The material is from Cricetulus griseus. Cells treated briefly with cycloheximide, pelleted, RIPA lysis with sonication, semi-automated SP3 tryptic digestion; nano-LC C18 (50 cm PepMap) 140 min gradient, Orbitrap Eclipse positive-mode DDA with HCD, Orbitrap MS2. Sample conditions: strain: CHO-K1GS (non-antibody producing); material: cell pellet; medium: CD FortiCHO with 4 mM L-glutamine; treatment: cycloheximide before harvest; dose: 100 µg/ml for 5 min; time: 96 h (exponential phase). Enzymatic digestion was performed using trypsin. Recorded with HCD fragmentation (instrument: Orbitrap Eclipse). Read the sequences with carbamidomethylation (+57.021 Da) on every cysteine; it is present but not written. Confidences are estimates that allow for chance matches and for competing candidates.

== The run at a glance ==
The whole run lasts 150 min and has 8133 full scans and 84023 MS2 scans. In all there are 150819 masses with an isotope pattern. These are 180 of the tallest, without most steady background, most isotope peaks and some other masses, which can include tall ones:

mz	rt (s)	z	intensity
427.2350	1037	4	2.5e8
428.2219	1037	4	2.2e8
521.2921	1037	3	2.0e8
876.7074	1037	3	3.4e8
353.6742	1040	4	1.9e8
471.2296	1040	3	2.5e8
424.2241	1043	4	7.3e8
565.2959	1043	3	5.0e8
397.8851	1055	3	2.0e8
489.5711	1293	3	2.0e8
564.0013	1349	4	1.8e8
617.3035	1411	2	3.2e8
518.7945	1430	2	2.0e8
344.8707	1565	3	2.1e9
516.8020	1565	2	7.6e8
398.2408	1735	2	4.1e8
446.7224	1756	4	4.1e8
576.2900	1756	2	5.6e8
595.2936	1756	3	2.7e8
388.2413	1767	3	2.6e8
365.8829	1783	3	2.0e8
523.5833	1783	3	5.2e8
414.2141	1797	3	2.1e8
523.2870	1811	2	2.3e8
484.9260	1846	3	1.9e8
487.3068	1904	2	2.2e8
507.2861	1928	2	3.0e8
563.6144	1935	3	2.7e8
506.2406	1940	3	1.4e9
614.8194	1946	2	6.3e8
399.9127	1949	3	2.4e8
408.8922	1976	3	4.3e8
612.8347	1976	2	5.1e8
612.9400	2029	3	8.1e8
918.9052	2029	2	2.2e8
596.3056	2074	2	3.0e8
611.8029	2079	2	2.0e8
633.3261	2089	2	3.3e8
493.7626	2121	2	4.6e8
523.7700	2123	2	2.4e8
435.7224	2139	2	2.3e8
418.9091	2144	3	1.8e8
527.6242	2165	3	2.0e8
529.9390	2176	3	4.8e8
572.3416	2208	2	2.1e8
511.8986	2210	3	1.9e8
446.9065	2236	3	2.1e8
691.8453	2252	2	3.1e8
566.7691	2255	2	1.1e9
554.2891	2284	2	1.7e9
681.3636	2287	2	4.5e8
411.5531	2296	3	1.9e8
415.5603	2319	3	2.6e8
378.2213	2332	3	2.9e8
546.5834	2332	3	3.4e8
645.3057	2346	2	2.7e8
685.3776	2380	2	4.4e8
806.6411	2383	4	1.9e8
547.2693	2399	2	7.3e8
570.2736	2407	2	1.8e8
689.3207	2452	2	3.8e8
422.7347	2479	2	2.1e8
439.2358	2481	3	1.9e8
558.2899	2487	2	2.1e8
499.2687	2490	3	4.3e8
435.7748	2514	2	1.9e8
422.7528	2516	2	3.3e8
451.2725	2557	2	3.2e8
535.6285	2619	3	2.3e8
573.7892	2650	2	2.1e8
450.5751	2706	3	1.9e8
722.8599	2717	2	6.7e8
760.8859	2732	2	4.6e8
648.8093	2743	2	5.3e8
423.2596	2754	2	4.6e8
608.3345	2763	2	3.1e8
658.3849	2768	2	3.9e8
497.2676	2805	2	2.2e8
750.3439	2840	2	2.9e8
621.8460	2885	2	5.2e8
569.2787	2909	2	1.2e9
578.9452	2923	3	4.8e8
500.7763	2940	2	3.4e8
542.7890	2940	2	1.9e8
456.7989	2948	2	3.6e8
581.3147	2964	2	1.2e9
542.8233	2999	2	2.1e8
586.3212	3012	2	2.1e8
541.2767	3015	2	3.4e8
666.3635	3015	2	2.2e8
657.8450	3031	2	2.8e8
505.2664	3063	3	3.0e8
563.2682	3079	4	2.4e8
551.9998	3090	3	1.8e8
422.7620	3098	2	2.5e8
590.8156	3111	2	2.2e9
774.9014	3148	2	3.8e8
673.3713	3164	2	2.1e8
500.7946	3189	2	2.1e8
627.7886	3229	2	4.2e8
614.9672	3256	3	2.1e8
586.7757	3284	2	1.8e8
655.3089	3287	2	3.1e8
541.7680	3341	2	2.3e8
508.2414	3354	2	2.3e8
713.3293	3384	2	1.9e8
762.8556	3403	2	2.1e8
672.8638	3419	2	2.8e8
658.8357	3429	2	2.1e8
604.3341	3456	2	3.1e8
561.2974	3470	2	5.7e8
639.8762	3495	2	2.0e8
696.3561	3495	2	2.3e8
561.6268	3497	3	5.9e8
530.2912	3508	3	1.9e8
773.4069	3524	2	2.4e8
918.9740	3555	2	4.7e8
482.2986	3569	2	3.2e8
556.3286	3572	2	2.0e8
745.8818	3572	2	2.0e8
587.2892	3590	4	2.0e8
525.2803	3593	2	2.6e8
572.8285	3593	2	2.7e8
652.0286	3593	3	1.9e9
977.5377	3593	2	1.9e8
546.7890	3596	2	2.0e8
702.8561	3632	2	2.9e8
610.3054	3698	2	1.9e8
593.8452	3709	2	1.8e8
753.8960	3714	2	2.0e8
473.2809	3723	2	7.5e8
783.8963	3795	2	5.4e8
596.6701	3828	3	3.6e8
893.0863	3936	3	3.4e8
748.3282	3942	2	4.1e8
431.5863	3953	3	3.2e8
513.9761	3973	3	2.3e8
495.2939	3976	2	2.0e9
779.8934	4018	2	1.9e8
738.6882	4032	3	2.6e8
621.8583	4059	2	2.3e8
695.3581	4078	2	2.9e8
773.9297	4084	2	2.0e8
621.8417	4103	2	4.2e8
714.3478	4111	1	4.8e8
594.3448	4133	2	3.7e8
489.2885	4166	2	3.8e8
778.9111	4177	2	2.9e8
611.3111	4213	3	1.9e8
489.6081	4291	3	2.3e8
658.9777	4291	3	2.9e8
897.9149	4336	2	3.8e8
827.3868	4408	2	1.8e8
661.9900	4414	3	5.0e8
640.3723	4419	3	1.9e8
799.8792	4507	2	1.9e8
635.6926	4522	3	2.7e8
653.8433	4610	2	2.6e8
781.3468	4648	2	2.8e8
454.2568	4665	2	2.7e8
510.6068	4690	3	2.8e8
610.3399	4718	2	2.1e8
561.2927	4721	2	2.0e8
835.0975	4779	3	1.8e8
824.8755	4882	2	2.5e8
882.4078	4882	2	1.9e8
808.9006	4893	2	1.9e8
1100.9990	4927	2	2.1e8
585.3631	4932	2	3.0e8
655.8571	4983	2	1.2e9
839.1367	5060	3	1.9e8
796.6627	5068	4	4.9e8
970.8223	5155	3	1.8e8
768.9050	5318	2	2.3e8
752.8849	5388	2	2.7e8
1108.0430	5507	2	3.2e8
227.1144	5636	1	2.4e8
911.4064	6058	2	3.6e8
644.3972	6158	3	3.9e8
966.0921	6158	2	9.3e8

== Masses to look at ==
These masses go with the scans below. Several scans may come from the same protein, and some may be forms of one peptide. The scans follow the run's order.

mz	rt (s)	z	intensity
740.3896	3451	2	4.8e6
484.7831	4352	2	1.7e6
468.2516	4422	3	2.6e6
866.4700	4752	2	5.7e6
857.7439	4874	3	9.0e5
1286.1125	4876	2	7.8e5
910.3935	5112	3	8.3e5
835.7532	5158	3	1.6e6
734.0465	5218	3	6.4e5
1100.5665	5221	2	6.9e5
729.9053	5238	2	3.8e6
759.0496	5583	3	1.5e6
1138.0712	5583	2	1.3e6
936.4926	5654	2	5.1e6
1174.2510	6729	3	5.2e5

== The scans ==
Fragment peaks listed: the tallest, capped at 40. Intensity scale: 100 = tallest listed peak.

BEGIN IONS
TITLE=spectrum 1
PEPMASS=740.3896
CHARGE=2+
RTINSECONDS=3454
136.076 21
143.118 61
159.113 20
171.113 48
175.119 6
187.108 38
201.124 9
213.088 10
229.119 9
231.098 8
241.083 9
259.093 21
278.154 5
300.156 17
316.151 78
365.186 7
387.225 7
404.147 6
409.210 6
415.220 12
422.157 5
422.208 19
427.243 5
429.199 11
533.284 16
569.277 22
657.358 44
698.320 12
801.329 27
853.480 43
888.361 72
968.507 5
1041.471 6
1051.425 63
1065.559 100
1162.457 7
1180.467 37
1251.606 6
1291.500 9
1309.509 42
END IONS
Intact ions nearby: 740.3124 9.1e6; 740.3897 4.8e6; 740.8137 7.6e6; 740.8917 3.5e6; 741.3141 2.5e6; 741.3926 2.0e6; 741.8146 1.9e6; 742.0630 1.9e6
Hits: {"SVEVPDPVPAGEVGK": 0.90}
Peak labels: 1065.56 is y11; 316.15 is b3; 657.36 is y7; 853.48 is y9; 187.11 is b2; 159.11 is a2; 533.28 is y11 2+; 415.22 is b4; 387.23 is a4; 409.21 is internal VPDP; 968.51 is y10; 427.24 is y9 2+

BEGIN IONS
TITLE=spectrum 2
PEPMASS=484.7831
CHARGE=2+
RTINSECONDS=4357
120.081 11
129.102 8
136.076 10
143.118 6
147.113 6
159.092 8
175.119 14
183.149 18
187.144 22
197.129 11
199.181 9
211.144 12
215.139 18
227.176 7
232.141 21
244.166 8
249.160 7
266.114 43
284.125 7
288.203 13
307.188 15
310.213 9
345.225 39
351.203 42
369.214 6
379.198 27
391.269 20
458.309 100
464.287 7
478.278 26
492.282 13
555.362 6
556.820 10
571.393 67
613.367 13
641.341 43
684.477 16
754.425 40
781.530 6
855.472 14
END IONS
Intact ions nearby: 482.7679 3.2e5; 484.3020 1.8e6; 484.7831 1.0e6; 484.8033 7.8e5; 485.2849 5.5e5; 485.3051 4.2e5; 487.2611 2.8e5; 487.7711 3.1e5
Hits: {"LTLYFVGR": 0.99}
Peak labels: 641.34 is y5; 754.43 is y6; 478.28 is y4; 187.14 is a2; 232.14 is y2; 215.14 is b2; 855.47 is y7; 175.12 is y1; 120.08 is imm. F; 197.13 is b2-H2O; 136.08 is imm. Y; 310.21 is b3-H2O
Probably co-isolated: EGPLLILGR (2+), giving 284.13 is b3; 345.23 is y3; 458.31 is y4; 571.39 is y5; 684.48 is y6; 781.53 is y7

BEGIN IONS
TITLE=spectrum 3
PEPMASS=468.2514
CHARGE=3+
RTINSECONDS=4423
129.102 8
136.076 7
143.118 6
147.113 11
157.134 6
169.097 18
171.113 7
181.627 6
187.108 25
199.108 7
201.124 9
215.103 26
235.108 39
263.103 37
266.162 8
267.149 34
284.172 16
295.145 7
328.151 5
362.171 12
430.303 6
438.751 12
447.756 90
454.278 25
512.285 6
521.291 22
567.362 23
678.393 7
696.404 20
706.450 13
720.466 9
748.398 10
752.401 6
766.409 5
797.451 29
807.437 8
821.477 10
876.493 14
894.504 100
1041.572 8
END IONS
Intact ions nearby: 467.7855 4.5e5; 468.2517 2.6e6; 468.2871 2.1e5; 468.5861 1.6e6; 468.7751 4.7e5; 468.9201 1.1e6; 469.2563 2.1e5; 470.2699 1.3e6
Hits: {"VDFFPTEIGLHK": 0.99}
Peak labels: 894.50 is y8; 447.76 is y8 2+; 235.11 is internal DF-CO; 263.10 is internal DF; 267.15 is internal FF-CO; 797.45 is y7; 215.10 is b2; 187.11 is a2; 454.28 is y4; 567.36 is y5; 521.29 is y9 2+; 696.40 is y6; 284.17 is y2; 876.49 is y8-H2O; 438.75 is y8-H2O 2+; 362.17 is b3; 147.11 is y1; 1041.57 is y9; 129.10 is y1-H2O; 266.16 is y2-H2O; 295.15 is internal FF; 171.11 is internal IG; 199.11 is internal PT; 678.39 is y6-H2O; 143.12 is internal IG-CO; 512.29 is y9-H2O 2+; 328.15 is internal PTE

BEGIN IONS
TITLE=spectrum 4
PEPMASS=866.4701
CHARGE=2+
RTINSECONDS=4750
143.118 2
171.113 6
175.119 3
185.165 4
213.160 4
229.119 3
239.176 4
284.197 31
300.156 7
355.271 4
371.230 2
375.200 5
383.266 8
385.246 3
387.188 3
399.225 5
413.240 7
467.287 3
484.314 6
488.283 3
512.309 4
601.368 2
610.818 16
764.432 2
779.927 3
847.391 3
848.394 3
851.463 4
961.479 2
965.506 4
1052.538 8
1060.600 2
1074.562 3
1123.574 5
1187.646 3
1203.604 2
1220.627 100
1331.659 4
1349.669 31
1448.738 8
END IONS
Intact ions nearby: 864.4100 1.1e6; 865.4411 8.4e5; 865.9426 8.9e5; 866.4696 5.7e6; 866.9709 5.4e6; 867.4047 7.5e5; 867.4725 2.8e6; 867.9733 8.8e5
Hits: {"GLLVEPASNSYLLAER": 0.99}
Peak labels: 1220.63 is y11; 284.20 is b3; 1349.67 is y12; 610.82 is y11 2+; 1448.74 is y13; 383.27 is b4; 1052.54 is y9; 171.11 is b2; 484.31 is a5; 1123.57 is y10; 375.20 is y3; 355.27 is a4; 512.31 is b5; 851.46 is y7; 213.16 is internal LV; 185.17 is internal LV-CO; 965.51 is y8; 1331.66 is y12-H2O; 175.12 is y1; 488.28 is y4; 229.12 is internal VE; 764.43 is y6; 601.37 is y5; 143.12 is a2; 1203.60 is y11-NH3

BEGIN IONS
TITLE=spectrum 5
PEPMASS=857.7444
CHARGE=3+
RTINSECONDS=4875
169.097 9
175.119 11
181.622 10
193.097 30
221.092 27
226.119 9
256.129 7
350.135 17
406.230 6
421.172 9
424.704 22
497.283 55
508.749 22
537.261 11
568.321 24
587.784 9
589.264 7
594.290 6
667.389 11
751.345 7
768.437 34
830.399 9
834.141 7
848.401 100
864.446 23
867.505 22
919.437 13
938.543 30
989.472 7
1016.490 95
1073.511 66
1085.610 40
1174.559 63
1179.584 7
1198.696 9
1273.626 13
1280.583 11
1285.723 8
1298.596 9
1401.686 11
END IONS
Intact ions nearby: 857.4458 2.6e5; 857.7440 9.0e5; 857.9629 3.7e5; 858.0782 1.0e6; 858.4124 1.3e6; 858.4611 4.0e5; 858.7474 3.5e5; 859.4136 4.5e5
Hits: {"GYEASVDSLTFGAVTGPAPSEETGTK": 0.90}
Peak labels: 848.40 is y8; 1016.49 is y10; 1073.51 is y11; 1174.56 is y12; 193.10 is a2; 221.09 is b2; 508.75 is y10 2+; 424.70 is y8 2+; 350.14 is b3; 1273.63 is y13; 919.44 is y9; 1401.69 is y15; 537.26 is y11 2+; 1280.58 is b13-H2O; 421.17 is b4; 1298.60 is b13; 169.10 is internal PA; 226.12 is internal GPA; 587.78 is y12 2+; 256.13 is internal TGP; 751.35 is y7; 589.26 is b6-H2O; 406.23 is y4

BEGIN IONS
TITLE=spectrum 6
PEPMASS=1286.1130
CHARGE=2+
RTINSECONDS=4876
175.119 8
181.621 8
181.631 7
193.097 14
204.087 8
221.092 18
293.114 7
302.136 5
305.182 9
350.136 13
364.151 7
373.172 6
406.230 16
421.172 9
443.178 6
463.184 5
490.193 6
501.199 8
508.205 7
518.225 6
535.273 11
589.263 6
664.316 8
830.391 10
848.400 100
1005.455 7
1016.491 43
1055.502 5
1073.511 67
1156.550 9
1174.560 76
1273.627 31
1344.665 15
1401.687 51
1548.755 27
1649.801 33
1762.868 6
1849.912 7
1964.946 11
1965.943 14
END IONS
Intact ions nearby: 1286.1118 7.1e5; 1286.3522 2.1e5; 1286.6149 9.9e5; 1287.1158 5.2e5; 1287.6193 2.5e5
Same neutral mass as scan 5, in a different charge state and at about the same time. Shared peaks include that scan's b4, y4, y8, y10, y11, y12, y13 and y15.
Hits: {"GYEASVDSLTFGAVTGPAPSEETGTK": 0.99}
Peak labels: 848.40 is y8; 1174.56 is y12; 1073.51 is y11; 1401.69 is y15; 1016.49 is y10; 1649.80 is y17; 1273.63 is y13; 1548.76 is y16; 221.09 is b2; 406.23 is y4; 1344.67 is y14; 193.10 is a2; 1965.94 is y20 M+1; 350.14 is b3; 535.27 is y5; 1964.95 is y20; 830.39 is y8-H2O; 421.17 is b4; 305.18 is y3; 1156.55 is y12-H2O; 664.32 is y6; 293.11 is internal YE; 1849.91 is y19; 508.21 is b5; 364.15 is internal YEA; 1005.46 is b10-H2O; 589.26 is b6-H2O; 443.18 is internal PSEE; 490.19 is b5-H2O; 373.17 is internal ASVD; 302.14 is internal SVD; 1055.50 is y11-H2O

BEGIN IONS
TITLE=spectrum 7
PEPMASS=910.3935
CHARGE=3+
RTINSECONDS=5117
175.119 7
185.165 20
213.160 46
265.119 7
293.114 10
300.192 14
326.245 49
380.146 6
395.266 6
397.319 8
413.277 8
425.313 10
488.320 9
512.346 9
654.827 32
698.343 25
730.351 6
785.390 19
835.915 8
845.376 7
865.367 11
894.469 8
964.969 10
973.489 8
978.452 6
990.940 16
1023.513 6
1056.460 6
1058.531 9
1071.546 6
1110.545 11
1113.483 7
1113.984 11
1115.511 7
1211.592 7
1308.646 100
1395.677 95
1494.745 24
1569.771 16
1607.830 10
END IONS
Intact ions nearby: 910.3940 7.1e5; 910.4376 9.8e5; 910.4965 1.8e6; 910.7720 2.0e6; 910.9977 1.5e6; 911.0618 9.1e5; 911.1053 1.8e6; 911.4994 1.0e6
Hits: {"VGESMNMGNDFDVFAHIGNDTSESR": 0.90}
Peak labels: 990.94 is y18 2+; 1113.98 is y20 2+ M+1; 865.37 is y8; 175.12 is y1; 1113.48 is y20 2+; 1115.51 is y10; 978.45 is y9; 1056.46 is y19 2+
Probably co-isolated: YESAYGIQFTPCQLLLDHANSSSK (3+), giving 293.11 is b2; 380.15 is b3; 730.35 is y7; 845.38 is y8; 1071.55 is y10; 1569.77 is y14

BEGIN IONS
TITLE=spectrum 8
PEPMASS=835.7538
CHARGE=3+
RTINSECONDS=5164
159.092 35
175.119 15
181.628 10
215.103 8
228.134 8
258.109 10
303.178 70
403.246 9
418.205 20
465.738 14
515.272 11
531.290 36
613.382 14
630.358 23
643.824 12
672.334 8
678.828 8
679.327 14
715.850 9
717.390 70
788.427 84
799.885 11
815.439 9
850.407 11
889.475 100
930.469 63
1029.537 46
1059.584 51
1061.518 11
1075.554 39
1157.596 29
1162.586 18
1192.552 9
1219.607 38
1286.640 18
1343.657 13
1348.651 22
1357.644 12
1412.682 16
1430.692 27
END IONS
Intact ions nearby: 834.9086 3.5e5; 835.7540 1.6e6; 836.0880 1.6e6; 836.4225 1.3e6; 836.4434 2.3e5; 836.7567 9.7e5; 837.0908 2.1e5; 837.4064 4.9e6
Hits: {"VRFPLSDDVQEGSWTASVLDQR": 0.99}
Peak labels: 889.48 is y8; 788.43 is y7; 303.18 is y2; 717.39 is y6; 930.47 is b8; 1029.54 is b9; 1075.55 is y9; 1219.61 is y11; 531.29 is y4; 159.09 is imm. W; 1157.60 is b10; 1430.69 is b13; 630.36 is y5; 1348.65 is y12; 418.21 is y3; 1286.64 is b11; 1162.59 is y10; 1412.68 is b13-H2O; 175.12 is y1; 465.74 is b8 2+; 613.38 is b5; 1343.66 is b12; 643.82 is b11 2+; 799.89 is b14-H2O 2+; 850.41 is b15-H2O 2+; 515.27 is b9 2+; 258.11 is internal QE; 403.25 is b3; 715.85 is b13 2+; 815.44 is b7; 672.33 is b12 2+; 215.10 is internal DV; 228.13 is internal VQ

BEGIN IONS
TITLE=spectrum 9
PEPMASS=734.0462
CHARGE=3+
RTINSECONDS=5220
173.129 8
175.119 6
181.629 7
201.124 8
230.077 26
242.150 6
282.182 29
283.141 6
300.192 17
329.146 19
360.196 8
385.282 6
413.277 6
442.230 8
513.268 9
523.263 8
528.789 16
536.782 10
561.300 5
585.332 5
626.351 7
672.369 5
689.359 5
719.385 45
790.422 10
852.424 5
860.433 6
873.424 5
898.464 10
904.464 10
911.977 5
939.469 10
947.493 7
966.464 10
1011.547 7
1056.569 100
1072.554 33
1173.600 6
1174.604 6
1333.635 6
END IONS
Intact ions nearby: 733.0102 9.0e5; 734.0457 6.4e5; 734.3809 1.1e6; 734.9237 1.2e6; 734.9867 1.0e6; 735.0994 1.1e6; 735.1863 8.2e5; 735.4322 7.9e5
Hits: {"DNVLALQLCTPANAPVGQYR": 0.99}
Peak labels: 719.39 is y6; 1072.55 is y10; 230.08 is b2; 329.15 is b3; 904.46 is y8; 536.78 is y10 2+; 790.42 is y7; 513.27 is b5; 442.23 is b4; 523.26 is y4; 360.20 is y6 2+; 626.35 is b6; 283.14 is internal PAN; 242.15 is internal LQ; 175.12 is y1; 1174.60 is y11 M+1; 1173.60 is y11; 1333.64 is y12
Probably co-isolated: VSLLPSSISALEPR (2+), giving 300.19 is b3; 413.28 is b4; 585.33 is y5; 672.37 is y6; 1056.57 is y10

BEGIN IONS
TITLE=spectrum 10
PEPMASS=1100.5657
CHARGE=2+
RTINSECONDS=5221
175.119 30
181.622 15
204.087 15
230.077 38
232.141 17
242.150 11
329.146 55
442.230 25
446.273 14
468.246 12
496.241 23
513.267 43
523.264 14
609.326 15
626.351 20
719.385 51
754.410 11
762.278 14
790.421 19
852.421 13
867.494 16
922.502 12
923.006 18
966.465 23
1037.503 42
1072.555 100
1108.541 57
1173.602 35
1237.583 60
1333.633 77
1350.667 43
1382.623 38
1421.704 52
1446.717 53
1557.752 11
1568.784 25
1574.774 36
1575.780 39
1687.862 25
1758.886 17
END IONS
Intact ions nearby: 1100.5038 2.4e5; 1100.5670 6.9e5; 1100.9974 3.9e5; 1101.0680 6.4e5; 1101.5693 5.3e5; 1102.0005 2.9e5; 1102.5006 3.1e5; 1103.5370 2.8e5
Same neutral mass as scan 9, at another charge and at about the same time. The peaks in common include that scan's b6, y1, y4, y6, y7, y10, y11 and y12.
Hits: {"DNVLALQLCTPANAPVGQYR": 0.99}
Peak labels: 1072.56 is y10; 1333.63 is y12; 329.15 is b3; 1446.72 is y13; 719.39 is y6; 513.27 is b5; 1575.78 is y14 M+1; 230.08 is b2; 1574.77 is y14; 1173.60 is y11; 175.12 is y1; 1687.86 is y15; 442.23 is b4; 496.24 is b5-NH3; 626.35 is b6; 790.42 is y7; 1758.89 is y16; 867.49 is b8; 609.33 is b6-NH3; 523.26 is y4; 754.41 is b7; 242.15 is internal LQ; 1557.75 is y14-NH3

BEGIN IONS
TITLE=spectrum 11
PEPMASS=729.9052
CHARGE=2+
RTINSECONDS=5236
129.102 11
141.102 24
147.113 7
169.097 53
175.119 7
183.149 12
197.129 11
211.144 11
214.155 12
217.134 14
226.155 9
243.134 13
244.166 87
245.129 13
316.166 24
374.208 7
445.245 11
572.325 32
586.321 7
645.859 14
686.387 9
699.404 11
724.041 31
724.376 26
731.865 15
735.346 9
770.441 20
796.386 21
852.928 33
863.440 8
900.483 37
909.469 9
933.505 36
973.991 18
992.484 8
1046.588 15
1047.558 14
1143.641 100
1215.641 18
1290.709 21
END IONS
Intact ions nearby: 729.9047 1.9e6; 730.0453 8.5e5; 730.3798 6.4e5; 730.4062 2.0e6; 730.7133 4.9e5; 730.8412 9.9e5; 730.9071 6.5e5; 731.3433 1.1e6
Hits: {"APFPLYALQVDPK": 0.99}
Peak labels: 1143.64 is y10; 244.17 is y2; 169.10 is b2; 933.51 is y8; 572.33 is y10 2+; 316.17 is b3; 141.10 is a2; 1290.71 is y11; 770.44 is y7; 1215.64 is b11; 1046.59 is y9; 645.86 is y11 2+; 217.13 is internal PF-CO; 245.13 is internal PF; 183.15 is internal PL-CO; 129.10 is y1-H2O; 211.14 is internal PL; 445.25 is internal PLYA; 699.40 is y6; 226.16 is y2-H2O; 686.39 is internal PLYALQ; 586.32 is y5; 147.11 is y1; 374.21 is internal PLY

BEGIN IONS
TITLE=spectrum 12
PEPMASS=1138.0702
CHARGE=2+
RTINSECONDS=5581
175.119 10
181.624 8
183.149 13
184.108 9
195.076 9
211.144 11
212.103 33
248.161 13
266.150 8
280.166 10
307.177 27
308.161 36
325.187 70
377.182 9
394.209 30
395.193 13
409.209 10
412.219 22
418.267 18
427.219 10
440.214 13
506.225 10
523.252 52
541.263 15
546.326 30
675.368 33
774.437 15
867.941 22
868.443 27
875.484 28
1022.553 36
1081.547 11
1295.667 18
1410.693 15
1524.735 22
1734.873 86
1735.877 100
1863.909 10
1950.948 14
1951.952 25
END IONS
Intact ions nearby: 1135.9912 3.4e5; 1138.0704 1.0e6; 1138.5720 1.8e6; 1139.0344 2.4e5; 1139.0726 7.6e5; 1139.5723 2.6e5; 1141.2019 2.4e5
Hits: {"NPLSEPLNDCIFTVEGAGLTK": 0.99}
Peak labels: 1735.88 is y16 M+1; 1734.87 is y16; 325.19 is b3; 523.25 is b5-H2O; 308.16 is b3-NH3; 1022.55 is y10; 675.37 is y7; 212.10 is b2; 546.33 is y6; 394.21 is b4-H2O; 875.48 is y9; 868.44 is y16 2+ M+1; 307.18 is b3-H2O; 1951.95 is y18 M+1; 412.22 is b4; 1524.74 is y14; 867.94 is y16 2+; 418.27 is y4; 1295.67 is y12; 541.26 is b5; 774.44 is y8; 1410.69 is y13; 1950.95 is y18; 248.16 is y2; 395.19 is b4-NH3; 183.15 is internal PL-CO; 440.21 is internal PLND; 211.14 is internal PL; 1863.91 is y17; 427.22 is internal PLSE; 195.08 is b2-NH3; 184.11 is a2

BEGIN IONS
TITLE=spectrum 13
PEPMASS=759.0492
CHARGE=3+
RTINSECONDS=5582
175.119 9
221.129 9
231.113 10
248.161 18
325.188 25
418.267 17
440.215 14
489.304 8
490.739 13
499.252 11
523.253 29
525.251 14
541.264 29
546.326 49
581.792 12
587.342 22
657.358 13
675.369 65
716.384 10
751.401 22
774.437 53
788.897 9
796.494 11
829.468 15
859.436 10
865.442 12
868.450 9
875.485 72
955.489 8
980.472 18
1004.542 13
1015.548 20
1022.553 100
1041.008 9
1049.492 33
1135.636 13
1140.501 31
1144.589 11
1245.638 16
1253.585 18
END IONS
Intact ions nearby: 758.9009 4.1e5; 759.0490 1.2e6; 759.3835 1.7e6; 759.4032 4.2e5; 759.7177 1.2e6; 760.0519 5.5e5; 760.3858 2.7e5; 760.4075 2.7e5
Same neutral mass as scan 12, in a different charge state and at about the same time. The peaks in common include scan 12's b5, y2, y4, y6, y7, y8, y9 and y10.
Hits: {"NPLSEPLNDCIFTVEGAGLTK": 0.95}
Peak labels: 1022.55 is y10; 875.49 is y9; 675.37 is y7; 774.44 is y8; 546.33 is y6; 1140.50 is b10; 541.26 is b5; 523.25 is b5-H2O; 325.19 is b3; 751.40 is b7; 248.16 is y2; 980.47 is b9; 1253.59 is b11; 418.27 is y4; 440.22 is internal PLND; 1004.54 is y10-H2O; 657.36 is y7-H2O; 1135.64 is y11; 865.44 is b8; 859.44 is y16-NH3 2+; 489.30 is y5
Probably co-isolated: TGITEWLEPLETK (2+), giving 587.34 is y5; 716.38 is y6; 829.47 is y7; 1015.55 is y8; 1144.59 is y9; 1245.64 is y10

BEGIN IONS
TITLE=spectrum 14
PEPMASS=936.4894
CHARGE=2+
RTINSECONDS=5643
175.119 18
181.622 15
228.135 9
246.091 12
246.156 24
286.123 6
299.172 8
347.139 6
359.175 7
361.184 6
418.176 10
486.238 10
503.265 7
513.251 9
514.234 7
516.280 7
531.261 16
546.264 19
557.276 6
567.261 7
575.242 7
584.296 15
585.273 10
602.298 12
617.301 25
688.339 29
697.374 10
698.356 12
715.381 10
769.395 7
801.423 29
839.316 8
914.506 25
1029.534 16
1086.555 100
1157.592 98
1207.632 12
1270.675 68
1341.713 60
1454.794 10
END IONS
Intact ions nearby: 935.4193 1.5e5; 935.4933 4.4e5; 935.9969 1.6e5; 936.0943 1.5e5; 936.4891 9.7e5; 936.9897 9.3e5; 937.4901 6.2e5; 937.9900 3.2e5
Hits: {"ATMNLALAGDILAAGQDAR": 0.99}
Peak labels: 1086.56 is y11; 1157.59 is y12; 1270.68 is y13; 1341.71 is y14; 688.34 is y7; 801.42 is y8; 617.30 is y6; 914.51 is y9; 246.16 is y2; 546.26 is y5; 175.12 is y1; 531.26 is b5; 1029.53 is y10; 698.36 is b7-NH3; 246.09 is internal MN; 602.30 is b6; 418.18 is b4; 715.38 is b7; 585.27 is b6-NH3; 1454.79 is y15; 697.37 is b7-H2O; 513.25 is b5-H2O; 228.14 is internal NL; 299.17 is internal NLA; 503.27 is a5; 514.23 is b5-NH3; 359.18 is internal MNL; 769.40 is b8-NH3; 361.18 is y3; 347.14 is internal TMN; 286.12 is b3-H2O

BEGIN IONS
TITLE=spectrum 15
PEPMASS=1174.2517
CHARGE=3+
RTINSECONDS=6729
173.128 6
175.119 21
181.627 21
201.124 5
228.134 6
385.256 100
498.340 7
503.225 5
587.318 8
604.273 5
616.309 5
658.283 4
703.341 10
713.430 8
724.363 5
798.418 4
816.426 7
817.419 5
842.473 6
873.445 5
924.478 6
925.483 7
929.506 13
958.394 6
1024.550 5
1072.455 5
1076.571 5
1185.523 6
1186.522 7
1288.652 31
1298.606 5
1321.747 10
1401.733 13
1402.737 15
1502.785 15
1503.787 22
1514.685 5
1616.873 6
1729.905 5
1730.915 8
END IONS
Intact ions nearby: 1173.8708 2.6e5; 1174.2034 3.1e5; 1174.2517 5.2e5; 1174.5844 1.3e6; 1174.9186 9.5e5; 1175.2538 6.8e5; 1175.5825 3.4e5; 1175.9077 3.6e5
Hits: {"TVSYNGVLGPECGTENLNLTLDPFSENTIPLR": 0.90}
Peak labels: 385.26 is y3; 1288.65 is y11; 1503.79 is y13 M+1; 175.12 is y1; 1402.74 is y12 M+1; 1502.79 is y13; 929.51 is y8; 1401.73 is y12; 703.34 is b7-H2O; 1730.92 is y15 M+1; 713.43 is y6; 587.32 is y10 2+; 816.43 is b8-H2O; 498.34 is y4; 173.13 is a2; 842.47 is y7; 228.13 is internal NL; 201.12 is b2; 1076.57 is y9; 604.27 is b6-H2O; 1729.91 is y15; 873.45 is b9-H2O

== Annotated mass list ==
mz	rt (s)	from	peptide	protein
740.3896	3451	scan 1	SVEVPDPVPAGEVGK	Tgm2
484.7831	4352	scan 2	LTLYFVGR	Tgm2
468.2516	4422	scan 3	VDFFPTEIGLHK	Tgm2
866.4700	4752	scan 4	GLLVEPASNSYLLAER	Tgm2
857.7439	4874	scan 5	GYEASVDSLTFGAVTGPAPSEETGTK	Tgm2
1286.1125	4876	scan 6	GYEASVDSLTFGAVTGPAPSEETGTK	Tgm2
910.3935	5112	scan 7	VGESMNMGNDFDVFAHIGNDTSESR	Tgm2
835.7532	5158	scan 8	VRFPLSDDVQEGSWTASVLDQR	Tgm2
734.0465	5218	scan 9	DNVLALQLCTPANAPVGQYR	Tgm2
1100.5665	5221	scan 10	DNVLALQLCTPANAPVGQYR	Tgm2
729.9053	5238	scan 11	APFPLYALQVDPK	Preb
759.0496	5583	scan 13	NPLSEPLNDCIFTVEGAGLTK	Tgm2
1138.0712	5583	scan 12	NPLSEPLNDCIFTVEGAGLTK	Tgm2
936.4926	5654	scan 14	ATMNLALAGDILAAGQDAR	Preb
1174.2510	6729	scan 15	TVSYNGVLGPECGTENLNLTLDPFSENTIPLR	Tgm2

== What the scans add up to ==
- Scans 1, 2, 3, 4, 5, 6, 7, 8, 9, 10, 12, 13 and 15: 10 peptides of Protein-glutamine gamma-glutamyltransferase 2 (Tgm2, G3GXZ0). These scans cover residues 41-116, 479-503, 513-544, 564-579, 610-630, 634-648 and 651-662 of its 686 residues.
- Scans 11 and 14: 2 peptides of Prolactin regulatory element-binding protein (Preb, G3GXS8). These scans cover residues 12-24 and 71-89 of its 417 residues.